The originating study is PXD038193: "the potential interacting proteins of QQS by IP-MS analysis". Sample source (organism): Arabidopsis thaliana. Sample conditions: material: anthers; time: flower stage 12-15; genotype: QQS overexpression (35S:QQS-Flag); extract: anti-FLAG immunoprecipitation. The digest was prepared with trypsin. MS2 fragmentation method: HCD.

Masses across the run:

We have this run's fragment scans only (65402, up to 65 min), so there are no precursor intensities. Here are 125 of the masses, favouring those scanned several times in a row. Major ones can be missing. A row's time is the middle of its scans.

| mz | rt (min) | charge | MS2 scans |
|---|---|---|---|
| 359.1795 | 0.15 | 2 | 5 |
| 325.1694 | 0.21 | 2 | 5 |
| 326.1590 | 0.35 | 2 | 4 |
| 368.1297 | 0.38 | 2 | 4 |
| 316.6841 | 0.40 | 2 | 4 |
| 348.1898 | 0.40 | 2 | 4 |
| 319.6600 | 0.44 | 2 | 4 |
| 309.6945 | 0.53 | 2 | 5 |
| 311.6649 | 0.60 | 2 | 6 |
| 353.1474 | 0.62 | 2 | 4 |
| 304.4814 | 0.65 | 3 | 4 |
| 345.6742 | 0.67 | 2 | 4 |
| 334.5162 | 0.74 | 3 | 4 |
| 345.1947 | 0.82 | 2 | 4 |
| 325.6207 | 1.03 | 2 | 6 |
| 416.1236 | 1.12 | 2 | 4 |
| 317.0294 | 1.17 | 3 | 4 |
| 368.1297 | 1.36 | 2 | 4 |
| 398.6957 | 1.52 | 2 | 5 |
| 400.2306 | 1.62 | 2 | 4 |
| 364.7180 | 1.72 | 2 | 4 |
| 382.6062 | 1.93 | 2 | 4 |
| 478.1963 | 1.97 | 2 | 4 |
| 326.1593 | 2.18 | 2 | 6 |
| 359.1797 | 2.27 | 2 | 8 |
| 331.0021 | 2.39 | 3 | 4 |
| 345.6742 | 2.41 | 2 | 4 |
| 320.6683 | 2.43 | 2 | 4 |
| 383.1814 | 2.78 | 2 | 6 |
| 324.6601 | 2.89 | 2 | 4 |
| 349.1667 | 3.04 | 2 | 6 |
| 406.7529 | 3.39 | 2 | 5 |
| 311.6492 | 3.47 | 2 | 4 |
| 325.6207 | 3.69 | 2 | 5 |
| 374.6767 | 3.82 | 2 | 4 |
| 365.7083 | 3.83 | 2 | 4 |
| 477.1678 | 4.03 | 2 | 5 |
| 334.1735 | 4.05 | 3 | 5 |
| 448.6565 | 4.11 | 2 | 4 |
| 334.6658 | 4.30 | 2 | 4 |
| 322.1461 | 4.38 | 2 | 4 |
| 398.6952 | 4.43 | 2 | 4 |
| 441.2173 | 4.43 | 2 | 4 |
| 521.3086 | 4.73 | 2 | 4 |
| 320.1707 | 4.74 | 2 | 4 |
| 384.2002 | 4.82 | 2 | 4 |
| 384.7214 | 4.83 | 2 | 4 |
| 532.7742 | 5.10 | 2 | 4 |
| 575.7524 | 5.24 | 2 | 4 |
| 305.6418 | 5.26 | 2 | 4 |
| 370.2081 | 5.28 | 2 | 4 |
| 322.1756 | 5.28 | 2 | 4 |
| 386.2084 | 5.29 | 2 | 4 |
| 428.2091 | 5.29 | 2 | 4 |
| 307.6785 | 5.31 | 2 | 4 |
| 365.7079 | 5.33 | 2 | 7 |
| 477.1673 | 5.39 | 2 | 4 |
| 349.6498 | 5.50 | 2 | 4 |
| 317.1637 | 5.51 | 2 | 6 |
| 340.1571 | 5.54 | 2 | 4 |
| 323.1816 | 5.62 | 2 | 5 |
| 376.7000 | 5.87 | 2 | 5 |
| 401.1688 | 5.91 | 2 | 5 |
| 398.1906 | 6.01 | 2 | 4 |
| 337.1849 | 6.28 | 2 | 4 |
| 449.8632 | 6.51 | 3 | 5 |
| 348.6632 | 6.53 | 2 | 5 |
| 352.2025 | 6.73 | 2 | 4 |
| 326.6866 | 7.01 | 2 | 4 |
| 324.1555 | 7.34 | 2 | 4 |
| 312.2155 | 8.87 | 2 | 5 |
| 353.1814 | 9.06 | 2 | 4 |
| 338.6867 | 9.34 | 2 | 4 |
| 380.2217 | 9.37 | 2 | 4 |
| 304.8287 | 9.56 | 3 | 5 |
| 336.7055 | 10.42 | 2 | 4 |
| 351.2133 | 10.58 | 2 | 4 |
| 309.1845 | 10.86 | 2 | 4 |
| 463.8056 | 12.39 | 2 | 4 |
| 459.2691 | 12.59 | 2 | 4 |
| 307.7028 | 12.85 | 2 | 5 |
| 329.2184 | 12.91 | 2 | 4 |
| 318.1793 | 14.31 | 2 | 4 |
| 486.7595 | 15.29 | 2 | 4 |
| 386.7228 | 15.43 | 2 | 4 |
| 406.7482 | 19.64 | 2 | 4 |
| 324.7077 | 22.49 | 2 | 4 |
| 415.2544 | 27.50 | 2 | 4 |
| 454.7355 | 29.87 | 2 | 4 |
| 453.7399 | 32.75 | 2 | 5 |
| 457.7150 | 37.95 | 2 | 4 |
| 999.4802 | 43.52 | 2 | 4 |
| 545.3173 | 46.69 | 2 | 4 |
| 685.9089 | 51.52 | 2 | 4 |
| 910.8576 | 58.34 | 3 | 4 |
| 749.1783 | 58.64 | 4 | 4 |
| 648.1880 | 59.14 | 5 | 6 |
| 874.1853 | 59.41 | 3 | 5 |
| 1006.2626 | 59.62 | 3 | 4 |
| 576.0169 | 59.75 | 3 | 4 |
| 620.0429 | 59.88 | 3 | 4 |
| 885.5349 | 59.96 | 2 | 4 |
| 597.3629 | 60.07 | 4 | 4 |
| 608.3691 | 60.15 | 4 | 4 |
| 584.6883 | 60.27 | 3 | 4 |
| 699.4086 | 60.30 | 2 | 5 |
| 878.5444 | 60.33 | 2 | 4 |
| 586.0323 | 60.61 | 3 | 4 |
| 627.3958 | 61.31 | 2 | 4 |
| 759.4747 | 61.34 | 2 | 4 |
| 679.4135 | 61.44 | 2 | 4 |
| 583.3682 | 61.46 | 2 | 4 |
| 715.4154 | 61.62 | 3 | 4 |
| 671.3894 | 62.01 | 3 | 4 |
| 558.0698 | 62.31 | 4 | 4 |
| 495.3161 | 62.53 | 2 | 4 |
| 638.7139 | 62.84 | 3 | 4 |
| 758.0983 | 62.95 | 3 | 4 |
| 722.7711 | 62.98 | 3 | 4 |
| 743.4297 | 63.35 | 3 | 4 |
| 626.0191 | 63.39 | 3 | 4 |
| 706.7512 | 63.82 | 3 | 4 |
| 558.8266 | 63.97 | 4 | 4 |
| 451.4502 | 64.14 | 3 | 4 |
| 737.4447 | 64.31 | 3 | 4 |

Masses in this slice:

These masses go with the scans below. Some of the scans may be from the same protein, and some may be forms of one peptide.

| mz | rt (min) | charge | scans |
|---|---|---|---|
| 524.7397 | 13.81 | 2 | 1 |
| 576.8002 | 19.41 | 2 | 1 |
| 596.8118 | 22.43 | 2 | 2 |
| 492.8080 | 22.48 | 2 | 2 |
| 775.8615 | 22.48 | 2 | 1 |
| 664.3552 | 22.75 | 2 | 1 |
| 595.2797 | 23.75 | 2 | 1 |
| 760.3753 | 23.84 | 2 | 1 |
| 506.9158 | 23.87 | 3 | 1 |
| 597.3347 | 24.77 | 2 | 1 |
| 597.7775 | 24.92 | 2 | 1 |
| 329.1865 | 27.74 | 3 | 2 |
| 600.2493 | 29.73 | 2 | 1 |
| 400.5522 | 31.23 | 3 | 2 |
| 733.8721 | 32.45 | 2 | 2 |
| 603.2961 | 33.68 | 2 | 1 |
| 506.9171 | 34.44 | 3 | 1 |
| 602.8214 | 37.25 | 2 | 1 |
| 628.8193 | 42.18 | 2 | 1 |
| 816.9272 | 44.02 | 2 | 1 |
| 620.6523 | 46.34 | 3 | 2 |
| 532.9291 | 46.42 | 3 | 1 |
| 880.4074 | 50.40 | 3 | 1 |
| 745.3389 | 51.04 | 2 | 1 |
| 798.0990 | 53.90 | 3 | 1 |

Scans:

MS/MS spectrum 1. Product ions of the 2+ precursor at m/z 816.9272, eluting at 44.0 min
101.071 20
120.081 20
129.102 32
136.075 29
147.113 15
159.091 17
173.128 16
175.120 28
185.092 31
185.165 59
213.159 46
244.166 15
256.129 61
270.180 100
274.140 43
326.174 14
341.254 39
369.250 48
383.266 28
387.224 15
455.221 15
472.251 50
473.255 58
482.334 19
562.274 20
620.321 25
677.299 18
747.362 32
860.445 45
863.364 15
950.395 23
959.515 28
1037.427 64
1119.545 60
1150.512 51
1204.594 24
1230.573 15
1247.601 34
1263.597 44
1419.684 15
Likeliest peptide: VIGVILSSADDSNWR picked at isotope +1
Reliability: firm, 99%
Protein: Proteasome activator subunit 4 (PA200, F4JC97)
What each peak is:
159.091,imm(W)
175.120,y(1)
185.165,a(2)
213.159,b(2)
270.180,b(3)
341.254,a(4)
369.250,b(4)
383.266,int IGVI
482.334,b(5)
562.274,y(4)
677.299,y(5)
863.364,y(7)
950.395,y(8)
1037.427,y(9)
1150.512,y(10)
1263.597,y(11)
1419.684,y(13)

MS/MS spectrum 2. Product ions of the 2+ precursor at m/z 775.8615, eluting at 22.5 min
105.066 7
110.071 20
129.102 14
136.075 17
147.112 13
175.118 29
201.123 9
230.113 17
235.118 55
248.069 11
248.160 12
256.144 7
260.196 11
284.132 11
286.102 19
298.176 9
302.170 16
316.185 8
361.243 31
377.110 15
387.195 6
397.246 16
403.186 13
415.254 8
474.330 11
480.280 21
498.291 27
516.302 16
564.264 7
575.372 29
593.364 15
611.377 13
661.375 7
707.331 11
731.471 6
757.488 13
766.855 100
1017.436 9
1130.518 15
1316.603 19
Likeliest peptide: HPWIC[Carbamidomethyl]ENGVAPDR
Reliability: firm, 99%
Protein: Calcium-dependent protein kinase 5 (CPK5, Q38871) (or a close relative)
What each peak is:
110.071,imm(H)
175.118,y(1)
235.118,b(2)
387.195,y(3)
403.186,b(3)-H2O
707.331,y(12)(2+)
766.855,prec-H2O(2+)
1017.436,y(9)
1130.518,y(10)
1316.603,y(11)

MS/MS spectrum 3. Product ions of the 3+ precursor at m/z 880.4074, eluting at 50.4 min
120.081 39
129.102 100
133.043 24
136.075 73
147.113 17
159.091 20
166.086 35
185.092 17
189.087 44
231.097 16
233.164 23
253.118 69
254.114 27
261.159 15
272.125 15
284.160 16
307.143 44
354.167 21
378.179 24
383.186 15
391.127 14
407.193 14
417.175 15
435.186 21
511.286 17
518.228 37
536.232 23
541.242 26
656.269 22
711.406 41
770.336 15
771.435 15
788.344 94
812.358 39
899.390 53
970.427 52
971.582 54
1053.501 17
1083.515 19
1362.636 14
Likeliest peptide: LGQGQFGTTYLC[Carbamidomethyl]TEIASGVDYAC[Carbamidomethyl]K
Reliability: good, 90%
Protein: Calcium-dependent protein kinase 5 (CPK5, Q38871)
What each peak is:
120.081,imm(F)
129.102,y(1)-H2O
133.043,imm(C(cam))
136.075,imm(Y)
147.113,y(1)
272.125,int GVD
307.143,y(2)
378.179,y(3)
391.127,int C[Carbamidomethyl]TE
407.193,int FGTT
435.186,int GVDY
541.242,y(4)
656.269,y(5)
812.358,y(7)
899.390,y(8)
970.427,y(9)
1053.501,b(10)
1083.515,y(10)

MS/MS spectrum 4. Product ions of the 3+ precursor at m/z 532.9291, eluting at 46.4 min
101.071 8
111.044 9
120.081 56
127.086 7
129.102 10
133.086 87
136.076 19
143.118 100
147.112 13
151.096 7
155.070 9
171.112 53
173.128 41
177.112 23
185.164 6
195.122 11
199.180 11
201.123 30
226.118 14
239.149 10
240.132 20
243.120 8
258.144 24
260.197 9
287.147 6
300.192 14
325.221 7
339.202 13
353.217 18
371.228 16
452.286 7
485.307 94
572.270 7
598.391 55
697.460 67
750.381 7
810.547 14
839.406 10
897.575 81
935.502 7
Likeliest peptide: EEHLVAAFQYFDK
Reliability: good, 90%
Protein: Calcium-dependent protein kinase 5 (CPK5, Q38871)
What each peak is:
101.071,imm(Q)
120.081,imm(F)
129.102,y(1)-H2O
136.076,imm(Y)
147.112,y(1)
572.270,y(4)
750.381,b(7)

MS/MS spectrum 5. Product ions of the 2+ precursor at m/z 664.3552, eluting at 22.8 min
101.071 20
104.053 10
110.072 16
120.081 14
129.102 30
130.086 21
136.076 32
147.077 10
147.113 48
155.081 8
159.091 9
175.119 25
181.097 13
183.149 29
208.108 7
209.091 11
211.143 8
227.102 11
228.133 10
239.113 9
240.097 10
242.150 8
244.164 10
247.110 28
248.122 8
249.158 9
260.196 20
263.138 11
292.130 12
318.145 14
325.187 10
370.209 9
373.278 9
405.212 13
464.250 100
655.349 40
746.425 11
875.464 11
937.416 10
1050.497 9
Likeliest peptide: QPVQENQMLIK
Reliability: firm, 99%
Protein: Nuclear pore complex protein NUP85 (NUP85, Q8RXH2)
What each peak is:
101.071,a(1)
104.053,imm(M)
129.102,y(1)-H2O
130.086,y(1)-NH3
147.113,y(1)
208.108,b(2)-H2O
209.091,b(2)-NH3
260.196,y(2)
325.187,b(3)
373.278,y(3)
655.349,prec-H2O(2+)
746.425,y(6)
875.464,y(7)
937.416,b(8)-H2O
1050.497,b(9)-H2O

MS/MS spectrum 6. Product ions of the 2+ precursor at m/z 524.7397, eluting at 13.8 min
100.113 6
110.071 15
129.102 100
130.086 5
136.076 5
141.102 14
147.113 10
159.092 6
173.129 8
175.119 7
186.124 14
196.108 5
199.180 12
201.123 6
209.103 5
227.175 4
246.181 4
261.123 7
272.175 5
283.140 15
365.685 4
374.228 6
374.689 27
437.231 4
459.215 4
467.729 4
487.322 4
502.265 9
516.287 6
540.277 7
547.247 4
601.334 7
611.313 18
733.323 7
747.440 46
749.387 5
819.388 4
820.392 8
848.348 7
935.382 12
Likeliest peptide: ISDWDEQR
Reliability: good, 90%
Protein: Xyloglucan 6-xylosyltransferase 2 (XXT2, O22775) (or a close relative)
What each peak is:
159.092,imm(W)
173.129,a(2)
175.119,y(1)
201.123,b(2)
547.247,y(4)
733.323,y(5)
848.348,y(6)
935.382,y(7)

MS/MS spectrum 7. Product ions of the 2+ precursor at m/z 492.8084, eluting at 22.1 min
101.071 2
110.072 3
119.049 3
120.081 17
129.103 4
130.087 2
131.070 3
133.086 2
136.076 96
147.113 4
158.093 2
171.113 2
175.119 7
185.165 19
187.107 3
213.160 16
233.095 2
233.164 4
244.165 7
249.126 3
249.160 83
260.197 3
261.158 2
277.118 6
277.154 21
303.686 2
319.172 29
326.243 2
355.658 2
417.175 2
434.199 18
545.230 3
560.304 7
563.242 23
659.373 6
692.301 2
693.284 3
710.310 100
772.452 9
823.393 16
Likeliest peptide: VLLVTGSAPK
Reliability: good, 85%
Protein: Xyloglucan 6-xylosyltransferase 2 (XXT2, O22775) (or a close relative)
What each peak is:
129.103,y(1)-H2O
130.087,y(1)-NH3
147.113,y(1)
185.165,a(2)
213.160,b(2)
244.165,y(2)
326.243,b(3)
560.304,y(6)
659.373,y(7)
772.452,y(8)

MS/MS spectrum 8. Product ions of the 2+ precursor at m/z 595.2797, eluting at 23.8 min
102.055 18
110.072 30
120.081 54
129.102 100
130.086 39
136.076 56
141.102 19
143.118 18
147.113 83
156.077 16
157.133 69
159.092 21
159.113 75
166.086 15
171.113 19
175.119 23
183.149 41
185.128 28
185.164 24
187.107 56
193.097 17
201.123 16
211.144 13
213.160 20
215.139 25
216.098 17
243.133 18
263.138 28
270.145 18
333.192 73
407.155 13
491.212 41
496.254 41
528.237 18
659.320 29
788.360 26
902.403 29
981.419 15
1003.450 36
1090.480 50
Likeliest peptide: VSTNEYYWK
Reliability: firm, 99%
Protein: Berberine bridge enzyme-like 16 (At2g34810, O64745)
What each peak is:
102.055,imm(E)
129.102,y(1)-H2O
130.086,y(1)-NH3
136.076,imm(Y)
147.113,y(1)
159.092,imm(W)
159.113,a(2)
187.107,b(2)
216.098,int TN
270.145,b(3)-H2O
333.192,y(2)
407.155,int NEY
496.254,y(3)
659.320,y(4)
788.360,y(5)
902.403,y(6)
1003.450,y(7)
1090.480,y(8)

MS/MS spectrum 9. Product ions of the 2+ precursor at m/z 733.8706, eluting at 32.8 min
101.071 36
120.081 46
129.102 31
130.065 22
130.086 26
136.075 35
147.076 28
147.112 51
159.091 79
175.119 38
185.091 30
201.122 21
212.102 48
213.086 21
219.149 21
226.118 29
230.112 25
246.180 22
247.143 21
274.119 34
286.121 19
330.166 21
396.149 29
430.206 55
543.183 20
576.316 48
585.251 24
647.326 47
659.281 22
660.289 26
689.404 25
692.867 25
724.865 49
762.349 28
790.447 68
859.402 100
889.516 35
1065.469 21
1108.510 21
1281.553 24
Likeliest peptide: QTNSM[Oxidation]VTLGC[Carbamidomethyl]LVK
Reliability: firm, 99%
What each peak is:
101.071,a(1)
129.102,y(1)-H2O
130.086,y(1)-NH3
147.112,y(1)
212.102,b(2)-H2O
213.086,b(2)-NH3
230.112,b(2)
246.180,y(2)
576.316,y(5)
659.281,b(6)-H2O
689.404,y(6)
724.865,prec-H2O(2+)
790.447,y(7)
889.516,y(8)

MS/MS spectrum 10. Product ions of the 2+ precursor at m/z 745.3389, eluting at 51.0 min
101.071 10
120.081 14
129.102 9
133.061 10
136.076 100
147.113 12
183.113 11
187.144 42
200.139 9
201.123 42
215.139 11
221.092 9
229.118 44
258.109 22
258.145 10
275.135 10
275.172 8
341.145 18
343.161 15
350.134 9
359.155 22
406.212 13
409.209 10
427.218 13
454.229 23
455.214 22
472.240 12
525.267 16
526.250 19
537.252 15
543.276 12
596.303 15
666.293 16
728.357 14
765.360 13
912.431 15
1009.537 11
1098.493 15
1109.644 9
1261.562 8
Likeliest peptide: IDYGEFVEMMQK
Reliability: firm, 99%
Protein: Calcium-dependent protein kinase 5 (CPK5, Q38871)
What each peak is:
101.071,imm(Q)
120.081,imm(F)
129.102,y(1)-H2O
136.076,imm(Y)
147.113,y(1)
201.123,a(2)
221.092,int YG
229.118,b(2)
258.145,y(2)-NH3
275.172,y(2)
350.134,int YGE
406.212,y(3)
537.252,y(4)
666.293,y(5)
765.360,y(6)
912.431,y(7)
1098.493,y(9)
1261.562,y(10)

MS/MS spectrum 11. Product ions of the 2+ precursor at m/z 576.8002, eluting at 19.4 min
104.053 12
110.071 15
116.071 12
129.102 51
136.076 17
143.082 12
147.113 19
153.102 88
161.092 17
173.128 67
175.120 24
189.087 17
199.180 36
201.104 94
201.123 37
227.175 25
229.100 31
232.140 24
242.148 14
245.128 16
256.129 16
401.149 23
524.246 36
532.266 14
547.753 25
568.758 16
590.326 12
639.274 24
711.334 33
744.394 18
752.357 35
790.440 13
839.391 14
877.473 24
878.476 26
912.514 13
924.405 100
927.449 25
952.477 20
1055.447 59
Likeliest peptide: SILQSSMSTAK
Reliability: good, 90%
Protein: Proteasome activator subunit 4 (PA200, F4JC97)
What each peak is:
104.053,imm(M)
129.102,y(1)-H2O
147.113,y(1)
173.128,a(2)
201.123,b(2)
711.334,y(7)
839.391,y(8)
952.477,y(9)

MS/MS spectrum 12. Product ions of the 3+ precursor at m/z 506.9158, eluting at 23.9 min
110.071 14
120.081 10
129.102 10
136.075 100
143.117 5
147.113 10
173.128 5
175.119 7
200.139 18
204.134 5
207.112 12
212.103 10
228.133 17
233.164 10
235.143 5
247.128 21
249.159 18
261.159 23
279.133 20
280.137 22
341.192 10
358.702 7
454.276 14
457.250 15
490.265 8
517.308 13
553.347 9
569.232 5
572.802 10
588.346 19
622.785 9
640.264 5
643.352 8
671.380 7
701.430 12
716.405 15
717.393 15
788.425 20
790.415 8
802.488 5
Likeliest peptide: NPDNQAYYVLGHK
Reliability: firm, 99%
Protein: Calcium-dependent protein kinase 5 (CPK5, Q38871)
What each peak is:
110.071,imm(H)
129.102,y(1)-H2O
136.075,imm(Y)
147.113,y(1)
212.103,b(2)
341.192,y(3)
358.702,y(6)(2+)
454.276,y(4)
553.347,y(5)
569.232,b(5)
640.264,b(6)
716.405,y(6)

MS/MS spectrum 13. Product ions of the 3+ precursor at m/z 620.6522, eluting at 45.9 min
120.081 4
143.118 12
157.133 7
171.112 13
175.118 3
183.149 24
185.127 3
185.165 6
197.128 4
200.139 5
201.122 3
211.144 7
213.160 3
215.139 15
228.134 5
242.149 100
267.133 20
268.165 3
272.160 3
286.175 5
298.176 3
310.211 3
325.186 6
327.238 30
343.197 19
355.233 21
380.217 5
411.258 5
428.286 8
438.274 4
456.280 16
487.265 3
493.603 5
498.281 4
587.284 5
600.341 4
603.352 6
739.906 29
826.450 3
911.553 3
Likeliest peptide: LVNLLEQYYHPSNGGR
Reliability: speculative, 35%
Protein: Proteasome activator subunit 4 (PA200, F4JC97), if the peptide is right
What each peak is:
175.118,y(1)
185.165,a(2)
213.160,b(2)
587.284,y(6)

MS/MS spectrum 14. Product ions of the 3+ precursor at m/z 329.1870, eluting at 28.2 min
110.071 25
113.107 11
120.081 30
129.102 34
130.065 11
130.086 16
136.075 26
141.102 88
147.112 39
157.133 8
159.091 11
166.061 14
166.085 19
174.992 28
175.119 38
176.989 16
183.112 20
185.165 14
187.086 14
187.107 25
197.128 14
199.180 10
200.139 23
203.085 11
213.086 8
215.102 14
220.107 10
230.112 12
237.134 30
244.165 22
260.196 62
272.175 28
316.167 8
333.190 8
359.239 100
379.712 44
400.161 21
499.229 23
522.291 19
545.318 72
Likeliest peptide: NIVHFDLK
Reliability: firm, 98%
Protein: Protein kinase domain-containing protein (At1g16270, A0A5S9UQU0)
What each peak is:
110.071,imm(H)
120.081,imm(F)
129.102,y(1)-H2O
130.086,y(1)-NH3
147.112,y(1)
200.139,a(2)
260.196,y(2)
379.712,y(6)(2+)
400.161,int HFD
499.229,int VHFD
522.291,y(4)

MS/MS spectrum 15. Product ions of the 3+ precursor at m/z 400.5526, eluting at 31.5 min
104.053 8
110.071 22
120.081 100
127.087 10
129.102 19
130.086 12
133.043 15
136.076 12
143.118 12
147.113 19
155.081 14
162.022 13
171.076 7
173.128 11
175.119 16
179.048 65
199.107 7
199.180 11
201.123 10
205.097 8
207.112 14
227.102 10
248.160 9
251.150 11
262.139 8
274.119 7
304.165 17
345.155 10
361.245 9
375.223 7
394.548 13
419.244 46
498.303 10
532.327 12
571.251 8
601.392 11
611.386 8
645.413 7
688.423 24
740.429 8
Likeliest peptide: QSFPELHLTK
Reliability: firm, 99%
Protein: Berberine bridge enzyme-like 16 (At2g34810, O64745)
What each peak is:
110.071,imm(H)
120.081,imm(F)
129.102,y(1)-H2O
130.086,y(1)-NH3
147.113,y(1)
199.107,int PE-CO
227.102,int PE
248.160,y(2)
251.150,int LH
345.155,b(3)-H2O
361.245,y(3)
394.548,prec-H2O(3+)
419.244,y(7)(2+)
498.303,y(4)
571.251,b(5)-H2O
611.386,y(5)
740.429,y(6)

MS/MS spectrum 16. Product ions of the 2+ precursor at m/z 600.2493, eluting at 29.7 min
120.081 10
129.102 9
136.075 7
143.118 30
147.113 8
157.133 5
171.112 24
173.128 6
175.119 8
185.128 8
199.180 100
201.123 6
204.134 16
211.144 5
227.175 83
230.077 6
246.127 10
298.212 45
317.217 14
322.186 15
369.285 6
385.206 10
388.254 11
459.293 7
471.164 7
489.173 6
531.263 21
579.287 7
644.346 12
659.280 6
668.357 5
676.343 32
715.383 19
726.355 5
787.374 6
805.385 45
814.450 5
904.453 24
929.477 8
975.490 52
Likeliest peptide: GGDEDFAADFR
Reliability: good, 90%
Protein: Proteasome activator subunit 4 (PA200, F4JC97)
What each peak is:
120.081,imm(F)
175.119,y(1)
230.077,b(3)
322.186,y(2)
579.287,y(5)
726.355,y(6)

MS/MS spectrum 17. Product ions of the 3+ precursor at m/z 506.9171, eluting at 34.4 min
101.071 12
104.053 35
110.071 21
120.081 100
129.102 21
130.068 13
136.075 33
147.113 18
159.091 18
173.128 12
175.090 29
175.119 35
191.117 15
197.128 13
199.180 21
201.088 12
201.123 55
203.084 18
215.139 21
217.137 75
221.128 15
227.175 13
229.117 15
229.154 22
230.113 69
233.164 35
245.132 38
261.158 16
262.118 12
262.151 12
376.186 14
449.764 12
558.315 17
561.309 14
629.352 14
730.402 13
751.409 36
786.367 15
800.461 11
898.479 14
Likeliest peptide: MAEIASDATAFVHR
Reliability: good, 90%
Protein: Berberine bridge enzyme-like 16 (At2g34810, O64745)
What each peak is:
104.053,imm(M)
110.071,imm(H)
120.081,imm(F)
175.090,a(2)
175.119,y(1)
203.084,b(2)
558.315,y(4)
629.352,y(5)
730.402,y(6)

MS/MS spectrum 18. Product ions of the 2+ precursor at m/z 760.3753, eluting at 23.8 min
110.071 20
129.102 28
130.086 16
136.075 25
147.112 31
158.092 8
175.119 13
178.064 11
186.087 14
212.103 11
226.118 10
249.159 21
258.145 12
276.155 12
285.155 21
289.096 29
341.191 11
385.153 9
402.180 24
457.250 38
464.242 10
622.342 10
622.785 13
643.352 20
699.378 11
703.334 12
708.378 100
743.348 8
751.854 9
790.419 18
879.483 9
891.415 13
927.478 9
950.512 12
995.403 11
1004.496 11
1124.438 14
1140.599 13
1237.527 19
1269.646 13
Likeliest peptide: NPDNQAYYVLGHK picked at isotope +1
Reliability: fair, 75%
Protein: Calcium-dependent protein kinase 5 (CPK5, Q38871), if the peptide is right
What each peak is:
110.071,imm(H)
129.102,y(1)-H2O
130.086,y(1)-NH3
136.075,imm(Y)
147.112,y(1)
212.103,b(2)
341.191,y(3)
699.378,y(6)-NH3
879.483,y(7)
950.512,y(8)

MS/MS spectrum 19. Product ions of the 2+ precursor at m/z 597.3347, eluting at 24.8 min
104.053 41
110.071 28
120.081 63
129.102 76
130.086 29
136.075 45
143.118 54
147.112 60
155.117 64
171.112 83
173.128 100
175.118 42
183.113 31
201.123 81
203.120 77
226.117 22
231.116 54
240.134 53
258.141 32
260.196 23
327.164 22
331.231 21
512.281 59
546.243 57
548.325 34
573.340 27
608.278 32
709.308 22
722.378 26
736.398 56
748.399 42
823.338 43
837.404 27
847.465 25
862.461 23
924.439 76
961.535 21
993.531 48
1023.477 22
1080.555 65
Likeliest peptide: LSGSLYNQALK
Reliability: good, 90%
Protein: Proteasome activator subunit 4 (PA200, F4JC97)
What each peak is:
129.102,y(1)-H2O
130.086,y(1)-NH3
136.075,imm(Y)
147.112,y(1)
173.128,a(2)
183.113,b(2)-H2O
201.123,b(2)
240.134,b(3)-H2O
258.141,b(3)
260.196,y(2)
327.164,b(4)-H2O
331.231,y(3)
573.340,y(5)
736.398,y(6)
993.531,y(9)
1080.555,y(10)

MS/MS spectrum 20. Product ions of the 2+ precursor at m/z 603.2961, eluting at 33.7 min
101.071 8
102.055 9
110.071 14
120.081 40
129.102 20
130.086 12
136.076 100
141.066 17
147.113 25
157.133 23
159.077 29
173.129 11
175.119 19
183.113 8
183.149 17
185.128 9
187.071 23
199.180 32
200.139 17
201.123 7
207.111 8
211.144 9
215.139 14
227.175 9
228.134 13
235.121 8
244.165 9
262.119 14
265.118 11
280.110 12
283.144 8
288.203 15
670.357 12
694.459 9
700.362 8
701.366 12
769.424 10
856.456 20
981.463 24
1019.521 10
Likeliest peptide: GEYSVNYFVK
Reliability: firm, 99%
Protein: Alpha/beta-Hydrolases superfamily protein (CLD1, F4KBJ3)
What each peak is:
102.055,imm(E)
120.081,imm(F)
129.102,y(1)-H2O
130.086,y(1)-NH3
136.076,imm(Y)
147.113,y(1)
159.077,a(2)
187.071,b(2)
670.357,y(5)
769.424,y(6)
856.456,y(7)
1019.521,y(8)

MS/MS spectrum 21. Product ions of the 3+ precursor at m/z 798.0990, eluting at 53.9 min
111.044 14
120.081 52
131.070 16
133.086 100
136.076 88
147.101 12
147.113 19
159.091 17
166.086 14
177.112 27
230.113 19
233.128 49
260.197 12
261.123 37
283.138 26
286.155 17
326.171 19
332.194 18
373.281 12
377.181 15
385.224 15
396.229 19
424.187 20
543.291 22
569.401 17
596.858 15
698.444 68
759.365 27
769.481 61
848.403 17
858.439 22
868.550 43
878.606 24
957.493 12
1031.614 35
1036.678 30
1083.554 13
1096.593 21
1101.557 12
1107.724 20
Likeliest peptide: PGQIFTDVVGSPYYVAPEVLLK
Reliability: firm, 99%
Protein: Calcium-dependent protein kinase 5 (CPK5, Q38871)
What each peak is:
120.081,imm(F)
136.076,imm(Y)
147.113,y(1)
233.128,int PY-CO
260.197,y(2)
261.123,int PY
283.138,b(3)
326.171,int PEV
373.281,y(3)
424.187,int PYY
543.291,b(5)
698.444,y(6)
759.365,b(7)
769.481,y(7)
858.439,b(8)
868.550,y(8)
1031.614,y(9)
1083.554,b(11)-H2O
1101.557,b(11)

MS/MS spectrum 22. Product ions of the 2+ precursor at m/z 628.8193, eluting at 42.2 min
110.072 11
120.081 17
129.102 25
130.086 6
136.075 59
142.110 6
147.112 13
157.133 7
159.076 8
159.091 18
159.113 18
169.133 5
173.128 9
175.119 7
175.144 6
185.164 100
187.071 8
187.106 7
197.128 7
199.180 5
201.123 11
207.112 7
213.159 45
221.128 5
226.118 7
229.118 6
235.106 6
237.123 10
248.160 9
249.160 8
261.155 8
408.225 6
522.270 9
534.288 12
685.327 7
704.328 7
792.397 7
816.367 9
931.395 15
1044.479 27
Likeliest peptide: VILDMYNFNK
Reliability: firm, 99%
Protein: Berberine bridge enzyme-like 16 (At2g34810, O64745)
What each peak is:
120.081,imm(F)
129.102,y(1)-H2O
130.086,y(1)-NH3
136.075,imm(Y)
147.112,y(1)
185.164,a(2)
201.123,int LD-CO
213.159,b(2)
229.118,int LD
261.155,y(2)
408.225,y(3)
522.270,y(4)
685.327,y(5)
816.367,y(6)
931.395,y(7)
1044.479,y(8)

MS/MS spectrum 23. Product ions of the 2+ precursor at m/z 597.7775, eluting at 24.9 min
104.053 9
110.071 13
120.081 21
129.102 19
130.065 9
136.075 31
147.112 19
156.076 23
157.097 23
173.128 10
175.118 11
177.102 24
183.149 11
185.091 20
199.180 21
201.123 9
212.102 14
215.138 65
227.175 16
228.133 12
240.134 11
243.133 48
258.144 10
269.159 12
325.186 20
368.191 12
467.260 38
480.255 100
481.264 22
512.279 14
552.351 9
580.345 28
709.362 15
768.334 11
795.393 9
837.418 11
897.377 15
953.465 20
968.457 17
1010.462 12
Likeliest peptide: SPLEEFC[Carbamidomethyl]NAK
Reliability: good, 90%
Protein: Proteasome activator subunit 4 (PA200, F4JC97)
What each peak is:
120.081,imm(F)
129.102,y(1)-H2O
147.112,y(1)
157.097,a(2)
185.091,b(2)
201.123,y(2)-NH3
768.334,y(6)
897.377,y(7)
1010.462,y(8)

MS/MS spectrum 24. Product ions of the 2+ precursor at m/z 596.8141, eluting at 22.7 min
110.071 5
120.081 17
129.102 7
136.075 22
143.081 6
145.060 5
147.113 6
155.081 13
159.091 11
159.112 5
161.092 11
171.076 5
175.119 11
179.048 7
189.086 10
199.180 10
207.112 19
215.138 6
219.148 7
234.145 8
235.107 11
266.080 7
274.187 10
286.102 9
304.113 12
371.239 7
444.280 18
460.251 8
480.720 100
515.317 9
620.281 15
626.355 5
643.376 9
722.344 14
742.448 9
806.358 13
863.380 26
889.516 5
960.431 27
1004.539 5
Likeliest peptide: TSDFVQAPISK
Reliability: firm, 99%
Protein: Berberine bridge enzyme-like 16 (At2g34810, O64745)
What each peak is:
120.081,imm(F)
129.102,y(1)-H2O
147.113,y(1)
161.092,a(2)
171.076,b(2)-H2O
189.086,b(2)
234.145,y(2)
286.102,b(3)-H2O
304.113,b(3)
444.280,y(4)
515.317,y(5)
626.355,y(6)-NH3
643.376,y(6)
742.448,y(7)
889.516,y(8)
1004.539,y(9)

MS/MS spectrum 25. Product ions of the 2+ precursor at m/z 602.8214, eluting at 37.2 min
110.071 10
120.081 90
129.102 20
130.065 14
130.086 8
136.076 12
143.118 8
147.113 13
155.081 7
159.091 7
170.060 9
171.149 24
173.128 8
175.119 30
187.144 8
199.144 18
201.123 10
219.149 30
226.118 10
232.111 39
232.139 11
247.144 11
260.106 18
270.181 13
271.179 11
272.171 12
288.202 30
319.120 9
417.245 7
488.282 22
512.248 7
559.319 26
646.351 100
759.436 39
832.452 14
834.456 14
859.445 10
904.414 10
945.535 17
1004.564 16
Likeliest peptide: C[Carbamidomethyl]VLSLTENLR
Reliability: good, 90%
Protein: Proteasome activator subunit 4 (PA200, F4JC97)
What each peak is:
175.119,y(1)
232.111,a(2)
260.106,b(2)
271.179,y(2)-NH3
288.202,y(2)
832.452,y(7)
945.535,y(8)

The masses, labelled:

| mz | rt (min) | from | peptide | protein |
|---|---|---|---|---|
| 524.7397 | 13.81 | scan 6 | ISDWDEQR | XXT2 (or a close relative) |
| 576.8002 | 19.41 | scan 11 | SILQSSMSTAK | PA200 |
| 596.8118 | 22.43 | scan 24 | TSDFVQAPISK | At2g34810 |
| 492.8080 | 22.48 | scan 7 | VLLVTGSAPK | XXT2 (or a close relative) |
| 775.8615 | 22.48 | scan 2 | HPWIC[Carbamidomethyl]ENGVAPDR | CPK5 (or a close relative) |
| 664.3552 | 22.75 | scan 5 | QPVQENQMLIK | NUP85 |
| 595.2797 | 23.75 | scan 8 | VSTNEYYWK | At2g34810 |
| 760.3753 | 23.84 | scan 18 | NPDNQAYYVLGHK picked at isotope +1 (uncertain) | CPK5, if the peptide is right |
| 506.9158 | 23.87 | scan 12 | NPDNQAYYVLGHK | CPK5 |
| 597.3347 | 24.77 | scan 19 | LSGSLYNQALK | PA200 |
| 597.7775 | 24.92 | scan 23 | SPLEEFC[Carbamidomethyl]NAK | PA200 |
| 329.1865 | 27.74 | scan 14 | NIVHFDLK | Protein kinase domain-containing protein (A0A5S9UQU0) |
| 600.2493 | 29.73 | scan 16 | GGDEDFAADFR | PA200 |
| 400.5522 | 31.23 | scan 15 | QSFPELHLTK | At2g34810 |
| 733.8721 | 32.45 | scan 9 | QTNSM[Oxidation]VTLGC[Carbamidomethyl]LVK | - |
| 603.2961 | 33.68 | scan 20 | GEYSVNYFVK | CLD1 |
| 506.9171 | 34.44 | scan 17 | MAEIASDATAFVHR | At2g34810 |
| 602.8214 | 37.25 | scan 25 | C[Carbamidomethyl]VLSLTENLR | PA200 |
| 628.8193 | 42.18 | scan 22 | VILDMYNFNK | At2g34810 |
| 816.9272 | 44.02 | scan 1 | VIGVILSSADDSNWR picked at isotope +1 | PA200 |
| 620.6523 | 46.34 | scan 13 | LVNLLEQYYHPSNGGR (only a guess) | PA200, if the peptide is right |
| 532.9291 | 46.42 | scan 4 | EEHLVAAFQYFDK | CPK5 |
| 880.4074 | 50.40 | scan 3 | LGQGQFGTTYLC[Carbamidomethyl]TEIASGVDYAC[Carbamidomethyl]K | CPK5 |
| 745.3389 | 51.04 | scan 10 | IDYGEFVEMMQK | CPK5 |
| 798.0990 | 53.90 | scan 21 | PGQIFTDVVGSPYYVAPEVLLK | CPK5 |

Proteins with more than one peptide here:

- Scans 1, 11, 16, 19, 23 and 25: 6 peptides of Proteasome activator subunit 4 (PA200, F4JC97). These scans cover residues 442-452, 576-586, 1017-1026, 1316-1325, 1618-1632 and 1689-1699 of its 1811 residues. Scan 13 may belong here too.
- Scans 2, 3, 4, 10, 12 and 21: 6 peptides of Calcium-dependent protein kinase 5 (CPK5, Q38871). These scans cover residues 77-89, 103-126, 251-272, 352-364, 472-484 and 524-535 of its 556 residues. 1 of the peptides could also come from a close relative. Scan 18 may belong here too.
- Scans 6 and 7: 2 peptides of Xyloglucan 6-xylosyltransferase 2 (XXT2, O22775). These scans cover residues 124-131 and 152-161 of its 461 residues. Each could also come from a close relative.
- Scans 8, 15, 17, 22 and 24: 5 peptides of Berberine bridge enzyme-like 16 (At2g34810, O64745). These scans cover residues 130-139, 329-338, 369-377, 379-389 and 420-433 of its 540 residues.